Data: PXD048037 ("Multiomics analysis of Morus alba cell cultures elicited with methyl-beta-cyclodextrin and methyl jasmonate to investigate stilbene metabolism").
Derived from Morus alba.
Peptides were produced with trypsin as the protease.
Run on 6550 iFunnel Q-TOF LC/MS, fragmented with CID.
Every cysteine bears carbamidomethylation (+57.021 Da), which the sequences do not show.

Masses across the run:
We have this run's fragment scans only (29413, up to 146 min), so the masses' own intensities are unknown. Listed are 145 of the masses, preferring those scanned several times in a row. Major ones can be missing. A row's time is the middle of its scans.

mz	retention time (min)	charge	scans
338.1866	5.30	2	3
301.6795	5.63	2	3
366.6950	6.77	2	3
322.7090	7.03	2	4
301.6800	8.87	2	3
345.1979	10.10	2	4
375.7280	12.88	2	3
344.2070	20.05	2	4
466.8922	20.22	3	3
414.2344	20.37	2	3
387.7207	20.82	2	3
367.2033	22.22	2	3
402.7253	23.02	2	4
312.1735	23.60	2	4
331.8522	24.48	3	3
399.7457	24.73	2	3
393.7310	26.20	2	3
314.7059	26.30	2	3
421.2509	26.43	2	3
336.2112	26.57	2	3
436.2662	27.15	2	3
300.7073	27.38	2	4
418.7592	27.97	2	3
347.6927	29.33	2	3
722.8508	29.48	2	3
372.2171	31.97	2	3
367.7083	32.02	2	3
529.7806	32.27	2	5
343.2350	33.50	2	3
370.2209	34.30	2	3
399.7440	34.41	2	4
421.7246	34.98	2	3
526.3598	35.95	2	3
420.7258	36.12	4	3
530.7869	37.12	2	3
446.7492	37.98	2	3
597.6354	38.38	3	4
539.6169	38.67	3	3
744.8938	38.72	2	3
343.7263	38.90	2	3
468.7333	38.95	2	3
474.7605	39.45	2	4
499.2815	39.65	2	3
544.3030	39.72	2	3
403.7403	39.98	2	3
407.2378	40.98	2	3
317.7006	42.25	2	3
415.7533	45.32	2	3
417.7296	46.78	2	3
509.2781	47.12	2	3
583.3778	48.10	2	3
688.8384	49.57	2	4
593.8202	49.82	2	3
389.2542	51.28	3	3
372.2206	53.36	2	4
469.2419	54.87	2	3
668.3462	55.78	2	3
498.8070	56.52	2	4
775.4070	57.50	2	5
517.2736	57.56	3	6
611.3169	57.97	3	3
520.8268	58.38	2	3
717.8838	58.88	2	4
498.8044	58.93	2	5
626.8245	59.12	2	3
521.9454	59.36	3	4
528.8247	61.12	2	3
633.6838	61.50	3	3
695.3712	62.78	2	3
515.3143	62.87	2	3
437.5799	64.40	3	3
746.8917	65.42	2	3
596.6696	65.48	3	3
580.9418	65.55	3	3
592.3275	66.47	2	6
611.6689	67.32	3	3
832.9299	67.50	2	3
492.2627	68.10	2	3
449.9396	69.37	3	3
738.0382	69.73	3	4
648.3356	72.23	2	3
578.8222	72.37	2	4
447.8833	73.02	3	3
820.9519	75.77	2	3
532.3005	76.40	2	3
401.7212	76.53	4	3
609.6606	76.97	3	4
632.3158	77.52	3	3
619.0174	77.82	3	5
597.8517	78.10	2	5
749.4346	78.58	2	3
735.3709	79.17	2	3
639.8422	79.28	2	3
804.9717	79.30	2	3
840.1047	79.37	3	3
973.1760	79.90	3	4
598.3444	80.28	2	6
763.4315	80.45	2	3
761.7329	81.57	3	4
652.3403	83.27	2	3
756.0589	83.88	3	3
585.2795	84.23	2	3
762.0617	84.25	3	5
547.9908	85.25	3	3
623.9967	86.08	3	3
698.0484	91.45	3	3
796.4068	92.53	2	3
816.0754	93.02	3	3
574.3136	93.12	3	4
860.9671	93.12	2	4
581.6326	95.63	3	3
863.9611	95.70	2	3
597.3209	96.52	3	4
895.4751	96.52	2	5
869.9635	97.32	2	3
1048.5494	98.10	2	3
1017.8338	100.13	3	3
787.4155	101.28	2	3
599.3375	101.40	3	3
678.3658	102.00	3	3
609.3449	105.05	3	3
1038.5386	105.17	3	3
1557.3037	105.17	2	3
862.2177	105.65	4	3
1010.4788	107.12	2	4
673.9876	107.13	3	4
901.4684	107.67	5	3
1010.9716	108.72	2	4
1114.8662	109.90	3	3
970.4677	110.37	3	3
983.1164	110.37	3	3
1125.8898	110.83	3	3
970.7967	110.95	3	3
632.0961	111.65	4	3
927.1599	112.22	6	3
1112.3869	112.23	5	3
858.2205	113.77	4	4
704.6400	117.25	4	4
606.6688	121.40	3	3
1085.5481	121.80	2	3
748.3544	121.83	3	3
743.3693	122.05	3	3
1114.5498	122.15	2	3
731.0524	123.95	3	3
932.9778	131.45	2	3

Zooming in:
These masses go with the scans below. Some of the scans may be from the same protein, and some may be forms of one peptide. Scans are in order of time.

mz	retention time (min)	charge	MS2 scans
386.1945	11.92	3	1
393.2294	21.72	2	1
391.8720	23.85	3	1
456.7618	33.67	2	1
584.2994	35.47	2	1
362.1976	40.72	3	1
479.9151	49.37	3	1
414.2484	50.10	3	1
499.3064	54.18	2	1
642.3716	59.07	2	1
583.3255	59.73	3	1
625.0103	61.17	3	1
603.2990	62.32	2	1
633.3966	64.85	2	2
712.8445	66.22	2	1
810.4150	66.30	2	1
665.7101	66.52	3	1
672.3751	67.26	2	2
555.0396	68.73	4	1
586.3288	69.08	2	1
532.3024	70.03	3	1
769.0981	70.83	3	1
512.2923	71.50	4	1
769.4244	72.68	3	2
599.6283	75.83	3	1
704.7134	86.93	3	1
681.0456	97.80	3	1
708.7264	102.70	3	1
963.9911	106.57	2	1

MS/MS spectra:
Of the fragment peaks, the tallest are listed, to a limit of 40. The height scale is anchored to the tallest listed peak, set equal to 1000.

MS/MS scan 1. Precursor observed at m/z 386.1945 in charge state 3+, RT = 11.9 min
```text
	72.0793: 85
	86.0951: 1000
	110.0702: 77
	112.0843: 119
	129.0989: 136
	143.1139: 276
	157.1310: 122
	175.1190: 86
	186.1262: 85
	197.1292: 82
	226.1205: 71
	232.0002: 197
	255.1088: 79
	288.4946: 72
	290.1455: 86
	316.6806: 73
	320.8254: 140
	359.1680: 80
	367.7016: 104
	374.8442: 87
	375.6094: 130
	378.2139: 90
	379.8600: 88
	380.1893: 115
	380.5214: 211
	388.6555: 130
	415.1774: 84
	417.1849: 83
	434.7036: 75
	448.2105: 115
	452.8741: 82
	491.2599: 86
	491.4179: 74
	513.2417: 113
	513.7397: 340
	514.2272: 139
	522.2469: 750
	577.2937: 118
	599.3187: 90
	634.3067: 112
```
Potential peptides:
#1 IGTNHGSLSDR: secure
Protein: 4-hydroxy-3-methylbut-2-en-1-yl diphosphate synthase (ferredoxin), chloroplastic (HDS, A0A1D8KVW1, Morus alba)
Assigned peaks: 86.0951 (imm(L/I)), 522.2469 (y10²⁺), 380.5214 (precursor-NH3³⁺), 577.2937 (y5), 380.1893 (precursor-H2O³⁺), 513.2417 (y10-H2O²⁺), 290.1455 (y2), 175.1190 (y1), 359.1680 (y3-H2O), 110.0702 (imm(H)), 434.7036 (y8-NH3²⁺)

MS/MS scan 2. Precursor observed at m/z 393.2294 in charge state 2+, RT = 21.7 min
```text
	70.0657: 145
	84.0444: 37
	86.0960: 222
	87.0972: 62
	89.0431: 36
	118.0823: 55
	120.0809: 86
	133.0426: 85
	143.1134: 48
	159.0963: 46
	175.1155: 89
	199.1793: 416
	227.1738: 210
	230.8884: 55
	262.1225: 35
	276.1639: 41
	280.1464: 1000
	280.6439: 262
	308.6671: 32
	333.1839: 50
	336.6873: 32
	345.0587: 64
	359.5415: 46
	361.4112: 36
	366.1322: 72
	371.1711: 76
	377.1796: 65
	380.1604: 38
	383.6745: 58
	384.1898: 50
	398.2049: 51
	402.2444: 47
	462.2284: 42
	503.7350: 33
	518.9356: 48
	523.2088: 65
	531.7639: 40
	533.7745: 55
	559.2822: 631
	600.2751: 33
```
Potential peptides:
#1 LLPEGTR: probable
Protein: 4-hydroxy-3-methylbut-2-en-1-yl diphosphate synthase (ferredoxin), chloroplastic (HDS, A0A1D8KVW1, Morus alba)
Assigned peaks: 280.1464 (y5²⁺), 559.2822 (y5), 199.1793 (a2), 86.0960 (imm(L/I)), 227.1738 (b2), 70.0657 (imm(P)), 175.1155 (y1), 333.1839 (y3), 462.2284 (y4), 276.1639 (y2), 84.0444 (imm(E-H2O)), 336.6873 (y6²⁺)

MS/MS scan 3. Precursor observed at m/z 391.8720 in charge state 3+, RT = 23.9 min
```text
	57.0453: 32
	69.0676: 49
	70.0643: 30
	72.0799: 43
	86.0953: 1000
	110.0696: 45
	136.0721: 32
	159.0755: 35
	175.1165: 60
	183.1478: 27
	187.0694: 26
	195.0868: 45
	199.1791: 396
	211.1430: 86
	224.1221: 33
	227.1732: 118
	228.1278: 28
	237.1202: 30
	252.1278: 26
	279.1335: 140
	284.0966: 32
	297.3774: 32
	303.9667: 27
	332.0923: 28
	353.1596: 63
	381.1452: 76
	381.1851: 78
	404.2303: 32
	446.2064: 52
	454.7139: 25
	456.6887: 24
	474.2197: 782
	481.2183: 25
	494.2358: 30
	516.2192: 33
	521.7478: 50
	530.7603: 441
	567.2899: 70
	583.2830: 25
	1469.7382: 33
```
Potential peptides: none found

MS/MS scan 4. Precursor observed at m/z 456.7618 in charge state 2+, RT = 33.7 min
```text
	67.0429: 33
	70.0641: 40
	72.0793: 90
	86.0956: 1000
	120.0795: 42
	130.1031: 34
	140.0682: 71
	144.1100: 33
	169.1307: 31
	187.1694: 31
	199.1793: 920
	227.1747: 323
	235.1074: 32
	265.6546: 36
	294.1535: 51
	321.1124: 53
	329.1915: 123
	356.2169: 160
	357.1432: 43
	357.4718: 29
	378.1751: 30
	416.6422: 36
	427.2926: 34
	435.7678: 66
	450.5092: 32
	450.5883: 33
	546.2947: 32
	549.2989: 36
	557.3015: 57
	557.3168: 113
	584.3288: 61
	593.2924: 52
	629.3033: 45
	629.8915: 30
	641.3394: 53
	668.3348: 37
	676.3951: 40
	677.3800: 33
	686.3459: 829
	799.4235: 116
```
Potential peptides:
#1 IIEVEGPR: probable
Protein: 60S ribosomal protein L9 (L484_000672, W9SMP3, Morus notabilis)
Assigned peaks: 86.0956 (imm(L/I)), 199.1793 (a2), 686.3459 (y6), 227.1747 (b2), 356.2169 (b3), 329.1915 (y3), 799.4235 (y7), 72.0793 (imm(V)), 584.3288 (b5), 557.3015 (y5), 641.3394 (b6), 70.0641 (imm(P)), 668.3348 (y6-H2O)

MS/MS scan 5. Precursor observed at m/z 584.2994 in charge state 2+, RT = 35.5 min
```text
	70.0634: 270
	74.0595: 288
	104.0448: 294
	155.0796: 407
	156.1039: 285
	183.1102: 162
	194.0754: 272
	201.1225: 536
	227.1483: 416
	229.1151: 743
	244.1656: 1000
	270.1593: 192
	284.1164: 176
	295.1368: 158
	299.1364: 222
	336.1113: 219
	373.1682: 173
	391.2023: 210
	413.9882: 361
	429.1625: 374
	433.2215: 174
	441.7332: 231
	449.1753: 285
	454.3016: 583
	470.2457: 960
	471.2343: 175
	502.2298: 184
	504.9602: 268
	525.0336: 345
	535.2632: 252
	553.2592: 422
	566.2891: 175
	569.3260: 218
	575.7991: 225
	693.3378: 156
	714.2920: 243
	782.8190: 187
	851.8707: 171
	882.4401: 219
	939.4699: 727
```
Potential peptides:
#1 VEGPESDPLPK: secure
Protein: Altered inheritance of mitochondria protein 32 (L484_020571, W9SPZ8, Morus notabilis)
Assigned peaks: 244.1656 (y2), 470.2457 (y9²⁺), 229.1151 (b2), 939.4699 (y9), 454.3016 (y4), 201.1225 (a2), 155.0796 (int(GP)), 429.1625 (int(PESD)), 70.0634 (imm(P)), 714.2920 (b7), 441.7332 (y8²⁺), 882.4401 (y8), 569.3260 (y5), 433.2215 (y8-NH3²⁺)

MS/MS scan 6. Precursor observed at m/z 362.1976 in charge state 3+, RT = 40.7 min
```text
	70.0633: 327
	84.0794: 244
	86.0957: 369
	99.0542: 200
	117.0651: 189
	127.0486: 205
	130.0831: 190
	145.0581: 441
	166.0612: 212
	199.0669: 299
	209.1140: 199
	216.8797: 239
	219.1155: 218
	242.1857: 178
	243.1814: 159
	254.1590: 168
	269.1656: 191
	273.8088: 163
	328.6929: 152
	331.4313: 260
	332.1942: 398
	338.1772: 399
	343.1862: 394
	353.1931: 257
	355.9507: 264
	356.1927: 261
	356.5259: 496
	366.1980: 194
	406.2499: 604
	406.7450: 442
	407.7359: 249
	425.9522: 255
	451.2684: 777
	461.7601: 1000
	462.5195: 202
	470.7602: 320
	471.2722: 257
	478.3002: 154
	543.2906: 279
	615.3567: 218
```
Potential peptides:
#1 GSEPVHLFAK: probable
Protein: Histone deacetylase HDT1 (L484_003565, W9RRE3, Morus notabilis)
Assigned peaks: 461.7601 (y8-H2O²⁺), 406.2499 (y7²⁺), 356.5259 (precursor-NH3³⁺), 145.0581 (b2), 332.1942 (int(LFA)), 343.1862 (y9³⁺), 86.0957 (imm(L/I)), 70.0633 (imm(P)), 470.7602 (y8²⁺), 356.1927 (precursor-H2O³⁺), 84.0794 (imm(K-NH3)), 615.3567 (y5), 127.0486 (b2-H2O), 130.0831 (y1-NH3), 117.0651 (a2), 478.3002 (y4)

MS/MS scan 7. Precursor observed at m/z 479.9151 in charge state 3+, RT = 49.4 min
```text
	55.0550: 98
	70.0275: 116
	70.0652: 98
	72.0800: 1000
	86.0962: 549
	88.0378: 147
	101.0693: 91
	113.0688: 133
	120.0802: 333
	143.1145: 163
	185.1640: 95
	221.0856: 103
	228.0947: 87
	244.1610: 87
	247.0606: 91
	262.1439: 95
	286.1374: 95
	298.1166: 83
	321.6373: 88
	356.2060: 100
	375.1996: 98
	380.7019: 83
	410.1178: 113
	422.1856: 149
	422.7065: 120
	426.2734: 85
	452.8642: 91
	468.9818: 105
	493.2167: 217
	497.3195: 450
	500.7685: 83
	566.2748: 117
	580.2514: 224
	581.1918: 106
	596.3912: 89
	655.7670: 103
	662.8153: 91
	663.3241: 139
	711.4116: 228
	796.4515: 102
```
Potential peptides:
#1 RIGVAVDFSACSR: secure
Protein: MaUSP1-like protein (A0A9E8MGS8, Morus alba)
Assigned peaks: 72.0800 (imm(V)), 86.0962 (imm(L/I)), 497.3195 (b5), 120.0802 (imm(F)), 711.4116 (b7), 580.2514 (y5), 493.2167 (y4), 422.1856 (y3), 356.2060 (b7²⁺), 286.1374 (int(AVD)), 596.3912 (b6)

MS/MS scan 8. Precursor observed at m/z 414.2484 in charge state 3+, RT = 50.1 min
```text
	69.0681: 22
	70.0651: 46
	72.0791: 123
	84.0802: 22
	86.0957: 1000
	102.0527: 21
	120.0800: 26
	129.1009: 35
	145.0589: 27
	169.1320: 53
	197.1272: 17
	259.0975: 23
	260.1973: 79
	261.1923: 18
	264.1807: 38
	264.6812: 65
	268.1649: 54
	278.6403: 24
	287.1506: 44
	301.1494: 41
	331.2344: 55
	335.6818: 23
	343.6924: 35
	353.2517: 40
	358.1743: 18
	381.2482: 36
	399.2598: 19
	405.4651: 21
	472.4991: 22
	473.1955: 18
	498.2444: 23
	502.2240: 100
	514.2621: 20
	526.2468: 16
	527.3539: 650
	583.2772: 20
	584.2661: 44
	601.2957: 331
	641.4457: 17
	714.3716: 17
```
Potential peptides:
#1 DKSGNVLPVALK: probable
Protein: Protein groES (L484_010016, W9QG08, Morus notabilis)
Assigned peaks: 86.0957 (imm(L/I)), 527.3539 (y5), 601.2957 (b6), 72.0791 (imm(V)), 502.2240 (b5), 260.1973 (y2), 331.2344 (y3), 268.1649 (int(PVA)), 169.1320 (int(PV-CO)), 70.0651 (imm(P)), 584.2661 (b6-NH3), 301.1494 (b6²⁺), 264.1807 (y5²⁺), 381.2482 (int(LPVA)), 129.1009 (y1-H2O), 145.0589 (int(SG)), 84.0802 (imm(K-NH3)), 583.2772 (b6-H2O), 358.1743 (int(SGNV)), 714.3716 (b7), 197.1272 (int(PV))

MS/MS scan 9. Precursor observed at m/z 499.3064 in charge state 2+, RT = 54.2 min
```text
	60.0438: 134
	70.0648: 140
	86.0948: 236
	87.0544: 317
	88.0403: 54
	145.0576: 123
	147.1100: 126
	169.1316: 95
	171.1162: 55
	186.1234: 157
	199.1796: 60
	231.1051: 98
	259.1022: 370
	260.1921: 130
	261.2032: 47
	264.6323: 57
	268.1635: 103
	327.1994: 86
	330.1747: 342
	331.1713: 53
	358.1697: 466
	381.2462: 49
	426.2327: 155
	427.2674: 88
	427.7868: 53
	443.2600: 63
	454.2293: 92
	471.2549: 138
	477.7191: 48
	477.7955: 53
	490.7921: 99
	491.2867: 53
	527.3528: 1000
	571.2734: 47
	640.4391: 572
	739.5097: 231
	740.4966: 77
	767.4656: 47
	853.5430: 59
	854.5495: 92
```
Against scan 8, the neutral mass is about 243.13 Da lighter. Shared peaks include that scan's y2 and y5. Shifted by that mass: scan 8's b5 to 259.1022 (b3 here), b6 to 358.1697 (b4 here), b7 to 471.2549 (b5 here).
Potential peptides:
#1 SGNVLPVALK: secure
Protein: Protein groES (L484_010016, W9QG08, Morus notabilis)
Assigned peaks: 527.3528 (y5), 640.4391 (y6), 358.1697 (b4), 259.1022 (b3), 330.1747 (a4), 87.0544 (imm(N)), 86.0948 (imm(L/I)), 739.5097 (y7), 70.0648 (imm(P)), 471.2549 (b5), 60.0438 (a1), 260.1921 (y2), 147.1100 (y1), 145.0576 (b2), 268.1635 (int(PVA)), 490.7921 (precursor-NH3²⁺), 231.1051 (a3), 454.2293 (b5-NH3), 327.1994 (int(NVL)), 443.2600 (a5), 853.5430 (y8), 381.2462 (int(LPVA))

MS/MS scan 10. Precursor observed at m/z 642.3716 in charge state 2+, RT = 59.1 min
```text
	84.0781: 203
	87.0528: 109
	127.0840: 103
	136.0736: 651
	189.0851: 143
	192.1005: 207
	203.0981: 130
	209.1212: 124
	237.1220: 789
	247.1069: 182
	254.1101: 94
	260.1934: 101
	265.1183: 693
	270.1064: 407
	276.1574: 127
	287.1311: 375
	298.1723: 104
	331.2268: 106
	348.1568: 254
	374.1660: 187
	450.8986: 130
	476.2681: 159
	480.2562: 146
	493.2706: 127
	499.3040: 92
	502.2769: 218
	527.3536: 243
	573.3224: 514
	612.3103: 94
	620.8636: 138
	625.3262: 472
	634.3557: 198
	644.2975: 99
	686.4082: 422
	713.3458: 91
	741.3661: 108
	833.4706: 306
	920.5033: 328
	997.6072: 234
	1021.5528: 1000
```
Potential peptides:
#1 DK[Carbamyl]SGNVLPVALK: uncertain
Protein: Protein groES (L484_010016, W9QG08, Morus notabilis), if the peptide is right
Assigned peaks: 270.1064 (b2-NH3), 287.1311 (b2), 527.3536 (y5), 997.6072 (y10), 374.1660 (b3), 260.1934 (y2), 644.2975 (b6), 499.3040 (y10²⁺)

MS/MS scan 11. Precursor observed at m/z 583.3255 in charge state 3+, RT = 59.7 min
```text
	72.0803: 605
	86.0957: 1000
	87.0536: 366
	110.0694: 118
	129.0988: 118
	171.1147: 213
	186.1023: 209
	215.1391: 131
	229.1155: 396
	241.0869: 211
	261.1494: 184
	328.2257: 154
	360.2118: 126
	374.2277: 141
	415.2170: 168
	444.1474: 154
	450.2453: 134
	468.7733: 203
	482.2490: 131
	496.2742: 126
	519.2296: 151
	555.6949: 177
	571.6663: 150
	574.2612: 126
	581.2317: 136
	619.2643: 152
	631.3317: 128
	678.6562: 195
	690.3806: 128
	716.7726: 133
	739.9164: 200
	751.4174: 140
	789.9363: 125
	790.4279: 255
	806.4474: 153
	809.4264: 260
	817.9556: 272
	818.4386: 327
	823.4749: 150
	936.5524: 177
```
Potential peptides:
#1 LGVVNHVVEEGQLLNK: probable
Protein: 3-hydroxybutyryl-CoA dehydratase (L484_009255, W9S3Z6, Morus notabilis)
Assigned peaks: 86.0957 (imm(L/I)), 72.0803 (imm(V)), 817.9556 (y15²⁺), 809.4264 (y15-NH3²⁺), 171.1147 (b2), 739.9164 (y13²⁺), 690.3806 (y12²⁺), 631.3317 (b12²⁺), 360.2118 (b7²⁺), 110.0694 (imm(H))

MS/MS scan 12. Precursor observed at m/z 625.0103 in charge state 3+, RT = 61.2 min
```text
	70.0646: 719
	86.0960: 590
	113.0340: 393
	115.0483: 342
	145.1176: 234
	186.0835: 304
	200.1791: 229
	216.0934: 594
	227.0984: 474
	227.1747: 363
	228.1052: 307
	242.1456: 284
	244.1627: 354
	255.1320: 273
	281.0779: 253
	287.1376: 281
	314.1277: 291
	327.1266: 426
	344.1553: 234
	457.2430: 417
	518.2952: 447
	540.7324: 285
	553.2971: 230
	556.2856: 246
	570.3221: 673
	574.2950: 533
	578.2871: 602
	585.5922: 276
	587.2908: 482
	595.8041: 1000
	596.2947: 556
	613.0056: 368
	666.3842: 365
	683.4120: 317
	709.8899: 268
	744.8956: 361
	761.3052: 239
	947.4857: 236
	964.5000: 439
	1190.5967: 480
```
Potential peptides:
#1 TNAGILLPESSTK[Carbamyl]LNSGK: outside chance
Protein: Protein groES (L484_010016, W9QG08, Morus notabilis), if the peptide is right
Assigned peaks: 595.8041 (y11²⁺), 70.0646 (imm(P)), 570.3221 (b6), 86.0960 (imm(L/I)), 587.2908 (y11-NH3²⁺), 1190.5967 (y11), 518.2952 (y5), 964.5000 (y9), 327.1266 (b4-NH3), 457.2430 (b5), 666.3842 (b7-NH3), 227.1747 (int(IL)), 683.4120 (b7), 287.1376 (b3), 947.4857 (y9-NH3), 344.1553 (b4), 553.2971 (b6-NH3)

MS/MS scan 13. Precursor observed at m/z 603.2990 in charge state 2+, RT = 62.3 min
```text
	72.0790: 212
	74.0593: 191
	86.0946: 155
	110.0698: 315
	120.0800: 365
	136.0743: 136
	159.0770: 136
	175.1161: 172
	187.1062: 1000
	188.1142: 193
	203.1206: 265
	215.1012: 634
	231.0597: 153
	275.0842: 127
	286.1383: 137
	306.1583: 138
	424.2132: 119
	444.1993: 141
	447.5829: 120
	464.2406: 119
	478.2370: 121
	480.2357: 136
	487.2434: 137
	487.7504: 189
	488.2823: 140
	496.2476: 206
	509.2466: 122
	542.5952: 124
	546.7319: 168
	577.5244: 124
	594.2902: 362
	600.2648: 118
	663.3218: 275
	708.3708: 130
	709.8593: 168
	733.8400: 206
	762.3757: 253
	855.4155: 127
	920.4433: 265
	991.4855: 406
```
Potential peptides:
#1 DVAGTVEEVMR: secure
Protein: 4-hydroxy-3-methylbut-2-en-1-yl diphosphate synthase (ferredoxin), chloroplastic (HDS, A0A1D8KVW1, Morus alba)
Assigned peaks: 187.1062 (a2), 215.1012 (b2), 991.4855 (y9), 594.2902 (precursor-H2O²⁺), 663.3218 (y5), 920.4433 (y8), 762.3757 (y6), 72.0790 (imm(V)), 496.2476 (y9²⁺), 74.0593 (imm(T)), 175.1161 (y1), 306.1583 (y2), 286.1383 (b3), 487.2434 (y9-H2O²⁺), 159.0770 (int(GT))

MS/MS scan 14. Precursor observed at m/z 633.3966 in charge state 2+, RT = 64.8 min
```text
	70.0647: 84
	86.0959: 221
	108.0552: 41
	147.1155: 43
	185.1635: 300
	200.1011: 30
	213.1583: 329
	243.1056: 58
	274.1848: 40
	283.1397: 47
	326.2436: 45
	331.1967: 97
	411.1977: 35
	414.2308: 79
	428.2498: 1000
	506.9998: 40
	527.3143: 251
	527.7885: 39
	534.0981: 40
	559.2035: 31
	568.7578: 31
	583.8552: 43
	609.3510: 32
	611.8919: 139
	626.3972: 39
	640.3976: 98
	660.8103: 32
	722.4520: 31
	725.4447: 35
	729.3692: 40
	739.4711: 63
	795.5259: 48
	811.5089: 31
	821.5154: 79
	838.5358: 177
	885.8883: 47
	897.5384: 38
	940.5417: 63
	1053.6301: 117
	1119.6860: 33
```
Potential peptides:
#1 VLIEK[Carbamyl]IVPPSK: probable
Protein: Protein groES (L484_010016, W9QG08, Morus notabilis)
Assigned peaks: 428.2498 (y4), 213.1583 (b2), 185.1635 (a2), 527.3143 (y5), 86.0959 (imm(L/I)), 838.5358 (b7), 1053.6301 (y9), 640.3976 (y6), 331.1967 (y3), 70.0647 (imm(P)), 414.2308 (int(IEK[Carbamyl])), 821.5154 (b7-NH3), 739.4711 (b6), 940.5417 (y8), 326.2436 (b3), 583.8552 (y10²⁺), 147.1155 (y1), 626.3972 (b5), 1119.6860 (b10), 609.3510 (b5-NH3), 811.5089 (y7), 722.4520 (b6-NH3)

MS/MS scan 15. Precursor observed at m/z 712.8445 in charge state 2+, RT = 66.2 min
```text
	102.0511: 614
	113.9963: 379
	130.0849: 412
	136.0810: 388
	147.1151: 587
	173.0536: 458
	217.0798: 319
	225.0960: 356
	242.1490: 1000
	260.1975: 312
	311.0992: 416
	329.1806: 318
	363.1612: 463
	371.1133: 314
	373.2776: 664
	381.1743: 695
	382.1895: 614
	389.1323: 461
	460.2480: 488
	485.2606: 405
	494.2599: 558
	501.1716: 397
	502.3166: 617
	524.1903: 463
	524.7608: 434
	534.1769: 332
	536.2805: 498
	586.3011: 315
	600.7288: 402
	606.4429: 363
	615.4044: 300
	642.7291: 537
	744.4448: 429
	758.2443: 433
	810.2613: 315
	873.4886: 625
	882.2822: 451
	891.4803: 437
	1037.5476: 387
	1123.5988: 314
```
Potential peptides:
#1 GDESYEELEILK: secure
Protein: 4-hydroxy-3-methylbut-2-en-1-yl diphosphate synthase (ferredoxin), chloroplastic (HDS, A0A1D8KVW1, Morus alba)
Assigned peaks: 373.2776 (y3), 873.4886 (y7), 502.3166 (y4), 147.1151 (y1), 389.1323 (b4), 173.0536 (b2), 744.4448 (y6), 130.0849 (y1-NH3), 485.2606 (int(ELEI)), 534.1769 (b5-H2O), 810.2613 (b7), 371.1133 (b4-H2O), 1123.5988 (y9), 260.1975 (y2), 615.4044 (y5)

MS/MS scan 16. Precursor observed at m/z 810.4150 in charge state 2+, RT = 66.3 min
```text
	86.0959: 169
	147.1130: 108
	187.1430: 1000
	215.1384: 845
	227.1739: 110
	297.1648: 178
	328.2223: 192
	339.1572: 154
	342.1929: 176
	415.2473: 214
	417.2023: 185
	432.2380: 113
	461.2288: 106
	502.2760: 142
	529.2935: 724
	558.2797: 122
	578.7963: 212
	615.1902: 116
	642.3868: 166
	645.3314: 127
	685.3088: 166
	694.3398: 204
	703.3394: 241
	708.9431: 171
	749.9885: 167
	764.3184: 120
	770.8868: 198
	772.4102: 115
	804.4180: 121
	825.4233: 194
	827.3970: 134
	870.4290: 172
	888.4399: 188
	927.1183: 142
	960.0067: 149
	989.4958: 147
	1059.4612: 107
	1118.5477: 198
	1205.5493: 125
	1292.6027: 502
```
Potential peptides:
#1 TILSSETMDIPEGVK: secure
Protein: 60S ribosomal protein L9 (L484_000672, W9SMP3, Morus notabilis)
Assigned peaks: 187.1430 (a2), 215.1384 (b2), 529.2935 (y5), 1292.6027 (y12), 703.3394 (y13²⁺), 415.2473 (b4), 694.3398 (y13-H2O²⁺), 1118.5477 (y10), 328.2223 (b3), 888.4399 (y8), 870.4290 (y8-H2O), 86.0959 (imm(L/I)), 642.3868 (y6), 989.4958 (y9), 1205.5493 (y11), 432.2380 (y4), 227.1739 (int(IL)), 147.1130 (y1)

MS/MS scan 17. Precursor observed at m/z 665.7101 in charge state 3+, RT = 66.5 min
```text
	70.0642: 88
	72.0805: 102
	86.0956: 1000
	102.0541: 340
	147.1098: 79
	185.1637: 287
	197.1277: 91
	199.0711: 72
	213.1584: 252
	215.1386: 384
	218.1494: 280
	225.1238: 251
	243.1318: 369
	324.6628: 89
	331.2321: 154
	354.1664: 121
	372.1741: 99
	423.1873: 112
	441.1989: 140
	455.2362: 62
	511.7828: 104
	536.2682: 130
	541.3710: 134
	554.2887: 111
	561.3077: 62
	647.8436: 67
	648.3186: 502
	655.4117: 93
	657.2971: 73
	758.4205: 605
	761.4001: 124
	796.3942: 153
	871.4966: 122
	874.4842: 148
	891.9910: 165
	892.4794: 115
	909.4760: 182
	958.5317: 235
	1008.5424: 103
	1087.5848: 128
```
Potential peptides:
#1 IVPPSK[Carbamyl]TNAGILLPESSTK: outside chance
Protein: Protein groES (L484_010016, W9QG08, Morus notabilis), if the peptide is right
Assigned peaks: 86.0956 (imm(L/I)), 648.3186 (y6), 102.0541 (imm(E)), 185.1637 (a2), 213.1584 (b2), 891.9910 (y17²⁺), 874.4842 (y8), 761.4001 (y7), 554.2887 (int(PPSK[Carbamyl]T)), 1008.5424 (b10), 72.0805 (imm(V)), 324.6628 (y6²⁺), 70.0642 (imm(P))

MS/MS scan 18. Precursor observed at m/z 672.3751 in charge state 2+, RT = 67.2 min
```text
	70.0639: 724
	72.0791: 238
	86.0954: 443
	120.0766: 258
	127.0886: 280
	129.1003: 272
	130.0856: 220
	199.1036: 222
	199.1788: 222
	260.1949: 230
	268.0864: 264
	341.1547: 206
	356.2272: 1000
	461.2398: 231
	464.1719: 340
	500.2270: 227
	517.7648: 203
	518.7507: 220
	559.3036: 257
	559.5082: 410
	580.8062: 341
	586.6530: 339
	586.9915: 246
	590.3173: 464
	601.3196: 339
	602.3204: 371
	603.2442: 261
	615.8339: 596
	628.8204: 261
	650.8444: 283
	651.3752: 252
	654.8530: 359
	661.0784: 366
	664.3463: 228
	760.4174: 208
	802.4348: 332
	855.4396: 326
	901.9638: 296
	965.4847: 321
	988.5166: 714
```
Potential peptides: no reliable match

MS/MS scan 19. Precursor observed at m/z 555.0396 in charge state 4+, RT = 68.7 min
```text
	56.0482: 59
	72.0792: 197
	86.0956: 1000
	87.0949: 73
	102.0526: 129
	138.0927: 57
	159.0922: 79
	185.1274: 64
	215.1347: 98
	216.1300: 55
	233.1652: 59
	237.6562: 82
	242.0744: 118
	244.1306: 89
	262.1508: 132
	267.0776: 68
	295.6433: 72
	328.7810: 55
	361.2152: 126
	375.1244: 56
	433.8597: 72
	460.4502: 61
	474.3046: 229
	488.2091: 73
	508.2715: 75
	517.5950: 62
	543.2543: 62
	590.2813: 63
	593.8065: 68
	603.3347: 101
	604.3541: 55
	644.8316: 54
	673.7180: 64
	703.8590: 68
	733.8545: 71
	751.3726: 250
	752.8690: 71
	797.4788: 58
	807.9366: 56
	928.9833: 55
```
Potential peptides:
#1 SDKVKDELVLDGSDIELVSR: probable
Protein: 60S ribosomal protein L9 (L484_000672, W9SMP3, Morus notabilis)
Assigned peaks: 86.0956 (imm(L/I)), 751.3726 (b14²⁺), 474.3046 (y4), 72.0792 (imm(V)), 262.1508 (y2), 361.2152 (y3), 603.3347 (y5), 244.1306 (int(DK)), 237.6562 (y4²⁺), 593.8065 (y11-NH3²⁺), 928.9833 (b17²⁺)

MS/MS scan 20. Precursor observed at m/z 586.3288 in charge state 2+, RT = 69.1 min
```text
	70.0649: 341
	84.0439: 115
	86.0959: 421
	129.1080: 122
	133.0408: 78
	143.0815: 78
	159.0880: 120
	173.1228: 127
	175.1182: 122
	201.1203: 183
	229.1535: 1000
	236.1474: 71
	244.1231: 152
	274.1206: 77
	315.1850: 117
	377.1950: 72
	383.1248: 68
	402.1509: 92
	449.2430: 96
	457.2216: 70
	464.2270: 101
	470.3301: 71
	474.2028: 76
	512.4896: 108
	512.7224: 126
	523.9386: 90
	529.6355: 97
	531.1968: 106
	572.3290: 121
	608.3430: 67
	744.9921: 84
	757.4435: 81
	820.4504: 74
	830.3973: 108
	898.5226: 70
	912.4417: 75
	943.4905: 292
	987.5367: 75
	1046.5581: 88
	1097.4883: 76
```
Potential peptides:
#1 ICEAIDKIPL: probable
Protein: MaUSP1-like protein (A0A9E8MGS8, Morus alba)
Assigned peaks: 229.1535 (y2), 86.0959 (imm(L/I)), 70.0649 (imm(P)), 943.4905 (b8), 84.0439 (imm(E-H2O)), 830.3973 (b7), 133.0408 (imm(C(cam))), 274.1206 (b2), 474.2028 (b4), 470.3301 (y4), 898.5226 (y8)

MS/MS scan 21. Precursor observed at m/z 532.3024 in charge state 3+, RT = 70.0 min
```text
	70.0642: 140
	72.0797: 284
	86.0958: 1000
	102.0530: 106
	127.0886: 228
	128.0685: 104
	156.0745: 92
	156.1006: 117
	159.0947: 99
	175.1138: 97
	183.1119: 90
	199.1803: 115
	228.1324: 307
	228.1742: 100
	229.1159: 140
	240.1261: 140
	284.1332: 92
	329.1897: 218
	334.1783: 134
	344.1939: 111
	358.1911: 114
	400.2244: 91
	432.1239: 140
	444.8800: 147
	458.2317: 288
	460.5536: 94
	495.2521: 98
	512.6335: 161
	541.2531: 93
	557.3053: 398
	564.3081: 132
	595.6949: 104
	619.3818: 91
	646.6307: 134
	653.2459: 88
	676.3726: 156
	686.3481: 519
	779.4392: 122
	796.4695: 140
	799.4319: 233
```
Potential peptides:
#1 INVNAK[Carbamyl]IIEVEGPR: uncertain
Protein: 60S ribosomal protein L9 (L484_000672, W9SMP3, Morus notabilis), if the peptide is right
Assigned peaks: 86.0958 (imm(L/I)), 686.3481 (y6), 557.3053 (y5), 228.1324 (b2), 458.2317 (y4), 72.0797 (imm(V)), 799.4319 (y7), 329.1897 (y3), 70.0642 (imm(P)), 796.4695 (b7), 779.4392 (b7-NH3), 495.2521 (b5-NH3), 400.2244 (y7²⁺)

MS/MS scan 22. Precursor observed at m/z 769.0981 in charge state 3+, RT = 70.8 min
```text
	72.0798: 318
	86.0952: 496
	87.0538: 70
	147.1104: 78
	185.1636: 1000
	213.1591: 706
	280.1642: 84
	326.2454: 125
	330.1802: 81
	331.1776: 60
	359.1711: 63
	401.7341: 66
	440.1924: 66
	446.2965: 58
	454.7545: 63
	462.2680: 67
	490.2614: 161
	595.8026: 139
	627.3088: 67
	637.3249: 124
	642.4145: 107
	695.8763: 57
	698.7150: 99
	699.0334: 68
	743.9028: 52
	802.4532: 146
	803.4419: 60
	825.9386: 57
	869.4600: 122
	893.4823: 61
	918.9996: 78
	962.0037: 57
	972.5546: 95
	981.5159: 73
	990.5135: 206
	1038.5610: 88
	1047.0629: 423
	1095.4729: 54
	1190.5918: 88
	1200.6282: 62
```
Potential peptides:
#1 VILGSVSNHVVNNGLCPVTVVK: probable
Protein: MaUSP1-like protein (A0A9E8MGS8, Morus alba)
Assigned peaks: 185.1636 (a2), 213.1591 (b2), 86.0952 (imm(L/I)), 1047.0629 (y20²⁺), 72.0798 (imm(V)), 990.5135 (y19²⁺), 802.4532 (y7), 326.2454 (b3), 642.4145 (y6), 972.5546 (y9), 1038.5610 (y20-NH3²⁺), 147.1104 (y1), 981.5159 (y19-H2O²⁺), 87.0538 (imm(N)), 401.7341 (y7²⁺), 1200.6282 (y11), 446.2965 (y4), 962.0037 (y18²⁺), 695.8763 (b14²⁺), 743.9028 (b15-NH3²⁺)

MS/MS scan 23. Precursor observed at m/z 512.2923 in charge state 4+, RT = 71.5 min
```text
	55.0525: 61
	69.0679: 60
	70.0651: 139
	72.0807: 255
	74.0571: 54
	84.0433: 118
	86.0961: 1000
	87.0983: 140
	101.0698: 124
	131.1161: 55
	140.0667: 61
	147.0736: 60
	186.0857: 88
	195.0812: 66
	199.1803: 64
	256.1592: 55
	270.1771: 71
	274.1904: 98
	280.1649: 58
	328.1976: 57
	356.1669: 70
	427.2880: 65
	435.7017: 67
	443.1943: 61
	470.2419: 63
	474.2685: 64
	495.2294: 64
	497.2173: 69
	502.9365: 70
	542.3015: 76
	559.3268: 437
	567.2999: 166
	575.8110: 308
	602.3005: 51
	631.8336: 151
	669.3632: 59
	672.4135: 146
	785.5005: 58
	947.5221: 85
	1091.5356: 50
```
Potential peptides:
#1 LGVVNHVVEEGQLLNK[Carbamyl]VR: uncertain
Protein: 3-hydroxybutyryl-CoA dehydratase (L484_009255, W9S3Z6, Morus notabilis), if the peptide is right
Assigned peaks: 86.0961 (imm(L/I)), 559.3268 (y4), 72.0807 (imm(V)), 567.2999 (b11²⁺), 672.4135 (y5), 87.0983 (imm(L/I) M+1), 101.0698 (imm(Q)), 84.0433 (imm(E-H2O)), 274.1904 (y2), 186.0857 (int(GQ)), 947.5221 (b9), 542.3015 (y4-NH3), 270.1771 (b3), 474.2685 (b9²⁺), 280.1649 (y4²⁺), 785.5005 (y6), 328.1976 (y5-NH3²⁺)

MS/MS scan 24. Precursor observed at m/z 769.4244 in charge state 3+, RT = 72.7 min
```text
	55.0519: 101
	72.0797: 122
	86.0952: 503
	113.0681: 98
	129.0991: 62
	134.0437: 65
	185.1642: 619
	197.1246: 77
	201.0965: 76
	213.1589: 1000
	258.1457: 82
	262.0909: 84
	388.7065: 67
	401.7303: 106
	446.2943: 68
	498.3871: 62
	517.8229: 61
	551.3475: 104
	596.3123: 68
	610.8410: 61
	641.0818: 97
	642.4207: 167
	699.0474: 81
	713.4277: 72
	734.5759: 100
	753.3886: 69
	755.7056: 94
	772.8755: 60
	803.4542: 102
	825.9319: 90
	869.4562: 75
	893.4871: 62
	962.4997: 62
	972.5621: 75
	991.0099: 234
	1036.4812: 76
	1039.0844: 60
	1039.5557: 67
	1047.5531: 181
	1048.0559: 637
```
Relative to scan 22, this peptide measures about 0.98 Da heavier. The peaks in common include that scan's b2, y4, y6, y7²⁺ and y9. Moved by the same mass, divided by the ion's charge: scan 22's y18²⁺ to 962.4997, y19²⁺ to 991.0099, y20²⁺ to 1047.5531.
Potential peptides:
#1 VILGSVSNHVVNN[Deamidated]GLCPVTVVK: uncertain
#2 VILGSVSN[Deamidated]HVVNNGLCPVTVVK: outside chance
#3 VILGSVSNHVVN[Deamidated]NGLCPVTVVK: outside chance
Too few site-determining ions to place the modification firmly.
Protein: MaUSP1-like protein (A0A9E8MGS8, Morus alba)
Assigned peaks, assuming the first: 213.1589 (b2), 185.1642 (a2), 86.0952 (imm(L/I)), 991.0099 (y19²⁺), 1047.5531 (y20²⁺), 642.4207 (y6), 72.0797 (imm(V)), 401.7303 (y7²⁺), 551.3475 (b6-H2O), 825.9319 (y15²⁺), 258.1457 (int(LGS)), 869.4562 (y16²⁺), 972.5621 (y9), 446.2943 (y4), 962.4997 (y18²⁺)

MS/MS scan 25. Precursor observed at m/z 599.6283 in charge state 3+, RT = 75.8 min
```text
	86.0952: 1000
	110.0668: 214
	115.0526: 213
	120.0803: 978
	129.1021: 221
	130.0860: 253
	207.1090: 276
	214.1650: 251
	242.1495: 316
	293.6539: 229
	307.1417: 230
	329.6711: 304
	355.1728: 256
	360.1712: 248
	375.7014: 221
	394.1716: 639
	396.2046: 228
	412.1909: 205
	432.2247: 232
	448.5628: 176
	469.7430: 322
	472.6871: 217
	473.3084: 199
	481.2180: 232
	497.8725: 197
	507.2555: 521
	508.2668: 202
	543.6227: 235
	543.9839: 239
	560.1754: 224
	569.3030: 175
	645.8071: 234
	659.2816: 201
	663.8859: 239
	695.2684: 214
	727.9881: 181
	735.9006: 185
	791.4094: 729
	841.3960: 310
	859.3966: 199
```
Potential peptides:
#1 ALHDTFSSFGNILSCK: probable
Protein: Polyadenylate-binding protein (L484_007218, W9QTQ3, Morus notabilis)
Assigned peaks: 86.0952 (imm(L/I)), 120.0803 (imm(F)), 791.4094 (y7), 394.1716 (y3), 507.2555 (y4), 469.7430 (y8²⁺), 841.3960 (b8-H2O), 130.0860 (y1-NH3), 645.8071 (b12²⁺), 432.2247 (int(FGNI)), 307.1417 (y2), 396.2046 (y7²⁺), 129.1021 (y1-H2O), 859.3966 (b8)

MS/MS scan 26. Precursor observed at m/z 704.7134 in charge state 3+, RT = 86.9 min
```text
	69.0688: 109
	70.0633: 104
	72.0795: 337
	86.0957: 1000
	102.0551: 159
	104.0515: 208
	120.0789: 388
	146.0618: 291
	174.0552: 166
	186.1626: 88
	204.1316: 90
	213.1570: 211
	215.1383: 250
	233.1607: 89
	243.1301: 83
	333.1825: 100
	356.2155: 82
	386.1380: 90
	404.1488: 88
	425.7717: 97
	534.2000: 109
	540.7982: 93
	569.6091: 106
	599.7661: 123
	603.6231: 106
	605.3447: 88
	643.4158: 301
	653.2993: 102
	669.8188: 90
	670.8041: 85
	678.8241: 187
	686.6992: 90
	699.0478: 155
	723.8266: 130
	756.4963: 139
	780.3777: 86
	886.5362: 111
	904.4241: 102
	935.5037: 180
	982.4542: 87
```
Potential peptides:
#1 EILQ[Deamidated]REDDLNEIVQLVGK: outside chance
#2 EILQREDDLN[Deamidated]EIVQLVGK: outside chance
Too few site-determining ions to place the modification firmly.
Protein: V-type proton ATPase catalytic subunit A (L484_003800, W9S238, Morus notabilis), if the peptide is right
Assigned peaks, assuming the first: 86.0957 (imm(L/I)), 72.0795 (imm(V)), 643.4158 (y6), 215.1383 (a2), 678.8241 (b11²⁺), 935.5037 (y16²⁺), 102.0551 (a1), 699.0478 (precursor-NH3³⁺), 756.4963 (y7), 204.1316 (y2), 669.8188 (b11-H2O²⁺), 605.3447 (y11-H2O²⁺), 982.4542 (b8-H2O), 243.1301 (b2), 356.2155 (b3)

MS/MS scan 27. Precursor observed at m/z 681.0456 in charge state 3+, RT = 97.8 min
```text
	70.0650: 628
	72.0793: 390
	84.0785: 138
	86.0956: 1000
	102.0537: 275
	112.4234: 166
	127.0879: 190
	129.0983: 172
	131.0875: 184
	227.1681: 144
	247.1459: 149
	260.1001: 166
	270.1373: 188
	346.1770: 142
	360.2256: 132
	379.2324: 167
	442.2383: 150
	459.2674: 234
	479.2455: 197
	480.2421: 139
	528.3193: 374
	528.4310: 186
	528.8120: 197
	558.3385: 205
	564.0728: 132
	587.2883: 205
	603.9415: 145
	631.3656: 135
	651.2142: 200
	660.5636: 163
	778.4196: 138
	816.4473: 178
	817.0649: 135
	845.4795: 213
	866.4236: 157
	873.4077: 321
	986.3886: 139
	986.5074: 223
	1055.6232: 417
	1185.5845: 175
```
Potential peptides:
#1 ICEAIDK[Carbamyl]IPLSSLVIGNR: uncertain
Protein: MaUSP1-like protein (A0A9E8MGS8, Morus alba), if the peptide is right
Assigned peaks: 86.0956 (imm(L/I)), 70.0650 (imm(P)), 1055.6232 (y10), 72.0793 (imm(V)), 528.3193 (y10²⁺), 873.4077 (b7), 102.0537 (imm(E)), 459.2674 (y4), 986.5074 (b8), 845.4795 (y8), 558.3385 (y5), 587.2883 (b5), 442.2383 (y4-NH3), 346.1770 (y3)

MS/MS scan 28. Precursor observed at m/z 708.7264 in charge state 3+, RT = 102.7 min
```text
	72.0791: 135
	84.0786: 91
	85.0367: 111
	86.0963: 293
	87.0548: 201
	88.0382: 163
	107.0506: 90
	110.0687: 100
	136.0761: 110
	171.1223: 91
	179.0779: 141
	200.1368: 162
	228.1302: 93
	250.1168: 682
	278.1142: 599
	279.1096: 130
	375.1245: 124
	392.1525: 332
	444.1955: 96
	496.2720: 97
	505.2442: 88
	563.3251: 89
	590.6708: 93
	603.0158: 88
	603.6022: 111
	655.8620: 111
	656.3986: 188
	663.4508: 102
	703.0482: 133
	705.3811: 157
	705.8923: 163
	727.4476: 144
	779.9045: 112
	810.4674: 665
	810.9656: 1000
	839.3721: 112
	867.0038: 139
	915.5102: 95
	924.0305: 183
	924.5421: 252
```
Potential peptides:
#1 NYNIPLVADIHFAPSIALR: probable
Protein: 4-hydroxy-3-methylbut-2-en-1-yl diphosphate synthase (ferredoxin), chloroplastic (HDS, A0A1D8KVW1, Morus alba)
Assigned peaks: 810.9656 (y15²⁺ M+1), 250.1168 (a2), 810.4674 (y15²⁺), 278.1142 (b2), 392.1525 (b3), 86.0963 (imm(L/I)), 87.0548 (a1), 656.3986 (y6), 924.0305 (y17²⁺), 88.0382 (imm(D)), 727.4476 (y7), 867.0038 (y16²⁺), 72.0791 (imm(V)), 703.0482 (precursor-NH3³⁺), 375.1245 (b3-NH3), 655.8620 (y12²⁺), 136.0761 (imm(Y)), 110.0687 (imm(H)), 915.5102 (y17-NH3²⁺), 505.2442 (b4)

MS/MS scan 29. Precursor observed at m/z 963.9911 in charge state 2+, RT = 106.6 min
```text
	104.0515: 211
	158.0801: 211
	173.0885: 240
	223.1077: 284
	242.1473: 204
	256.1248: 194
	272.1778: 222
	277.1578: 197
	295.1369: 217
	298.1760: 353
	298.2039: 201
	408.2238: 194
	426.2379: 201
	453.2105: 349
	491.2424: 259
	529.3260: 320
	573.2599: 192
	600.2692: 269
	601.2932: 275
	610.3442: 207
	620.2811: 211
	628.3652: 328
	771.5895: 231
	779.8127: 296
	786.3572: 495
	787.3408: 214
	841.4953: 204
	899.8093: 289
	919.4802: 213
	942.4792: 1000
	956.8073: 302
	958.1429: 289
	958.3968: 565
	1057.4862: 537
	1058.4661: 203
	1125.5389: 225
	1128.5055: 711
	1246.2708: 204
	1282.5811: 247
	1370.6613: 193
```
Potential peptides:
#1 LGATTIAK[Carbamyl]AVGDWFYDR: probable
Protein: Pectin acetylesterase (L484_021346, W9SIN9, Morus notabilis)
Assigned peaks: 1128.5055 (y9), 958.3968 (y7), 1057.4862 (y8), 786.3572 (y5), 453.2105 (y3), 628.3652 (b7), 600.2692 (y4), 1282.5811 (y10-NH3), 610.3442 (b7-H2O), 242.1473 (b3), 426.2379 (b5-H2O), 1370.6613 (y11)

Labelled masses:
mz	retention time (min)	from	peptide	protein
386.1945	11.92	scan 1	IGTNHGSLSDR	HDS
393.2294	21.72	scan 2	LLPEGTR	HDS
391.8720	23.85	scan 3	not assigned	-
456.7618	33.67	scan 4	IIEVEGPR	60S ribosomal protein L9 (W9SMP3)
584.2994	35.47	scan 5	VEGPESDPLPK	Altered inheritance of mitochondria protein 32 (W9SPZ8)
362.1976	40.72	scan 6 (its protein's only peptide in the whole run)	GSEPVHLFAK	Histone deacetylase HDT1 (W9RRE3) (rests on one peptide)
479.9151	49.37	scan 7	RIGVAVDFSACSR	MaUSP1-like protein (A0A9E8MGS8)
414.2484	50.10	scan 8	DKSGNVLPVALK	Protein groES (W9QG08)
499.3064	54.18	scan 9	SGNVLPVALK	Protein groES (W9QG08)
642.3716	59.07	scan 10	DK[Carbamyl]SGNVLPVALK (only a guess)	Protein groES (W9QG08), if the peptide is right
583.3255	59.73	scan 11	LGVVNHVVEEGQLLNK	3-hydroxybutyryl-CoA dehydratase (W9S3Z6)
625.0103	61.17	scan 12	TNAGILLPESSTK[Carbamyl]LNSGK (only a guess)	Protein groES (W9QG08), if the peptide is right
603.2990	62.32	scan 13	DVAGTVEEVMR	HDS
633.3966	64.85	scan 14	VLIEK[Carbamyl]IVPPSK	Protein groES (W9QG08)
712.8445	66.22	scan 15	GDESYEELEILK	HDS
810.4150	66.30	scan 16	TILSSETMDIPEGVK	60S ribosomal protein L9 (W9SMP3)
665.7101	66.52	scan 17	IVPPSK[Carbamyl]TNAGILLPESSTK (only a guess)	Protein groES (W9QG08), if the peptide is right
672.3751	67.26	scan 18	not assigned	-
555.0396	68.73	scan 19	SDKVKDELVLDGSDIELVSR	60S ribosomal protein L9 (W9SMP3)
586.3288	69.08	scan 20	ICEAIDKIPL	MaUSP1-like protein (A0A9E8MGS8)
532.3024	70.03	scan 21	INVNAK[Carbamyl]IIEVEGPR (only a guess)	60S ribosomal protein L9 (W9SMP3), if the peptide is right
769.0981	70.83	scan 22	VILGSVSNHVVNNGLCPVTVVK	MaUSP1-like protein (A0A9E8MGS8)
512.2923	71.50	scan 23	LGVVNHVVEEGQLLNK[Carbamyl]VR (only a guess)	3-hydroxybutyryl-CoA dehydratase (W9S3Z6), if the peptide is right
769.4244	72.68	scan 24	VILGSVSNHVVNN[Deamidated]GLCPVTVVK (site uncertain)	MaUSP1-like protein (A0A9E8MGS8)
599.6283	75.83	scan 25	ALHDTFSSFGNILSCK	Polyadenylate-binding protein (W9QTQ3)
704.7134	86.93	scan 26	EILQ[Deamidated]REDDLNEIVQLVGK (only a guess)	V-type proton ATPase catalytic subunit A (W9S238), if the peptide is right
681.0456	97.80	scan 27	ICEAIDK[Carbamyl]IPLSSLVIGNR (only a guess)	MaUSP1-like protein (A0A9E8MGS8), if the peptide is right
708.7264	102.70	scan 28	NYNIPLVADIHFAPSIALR	HDS
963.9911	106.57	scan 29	LGATTIAK[Carbamyl]AVGDWFYDR	Pectin acetylesterase (W9SIN9)

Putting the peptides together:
- Scans 1, 2, 13, 15 and 28: 5 peptides of 4-hydroxy-3-methylbut-2-en-1-yl diphosphate synthase (ferredoxin), chloroplastic (HDS, A0A1D8KVW1, Morus alba). These scans cover residues 115-125, 158-176, 235-245, 510-516 and 523-534 of its 740 residues.
- Scans 4, 16 and 19: 3 peptides of 60S ribosomal protein L9 (L484_000672, W9SMP3, Morus notabilis). These scans cover residues 3-17, 24-31 and 140-159 of its 194 residues. Scan 21 may belong here too.
- Scans 7, 20, 22 and 24: 3 peptides of MaUSP1-like protein (A0A9E8MGS8, Morus alba). These scans cover residues 6-18, 111-120 and 136-157 of its 166 residues. Scan 27 may belong here too.
- Scans 8, 9 and 14: 3 peptides of Protein groES (L484_010016, W9QG08, Morus notabilis). These scans cover residues 13-23 and 51-62 of its 98 residues. Scans 10, 12 and 17 may belong here too.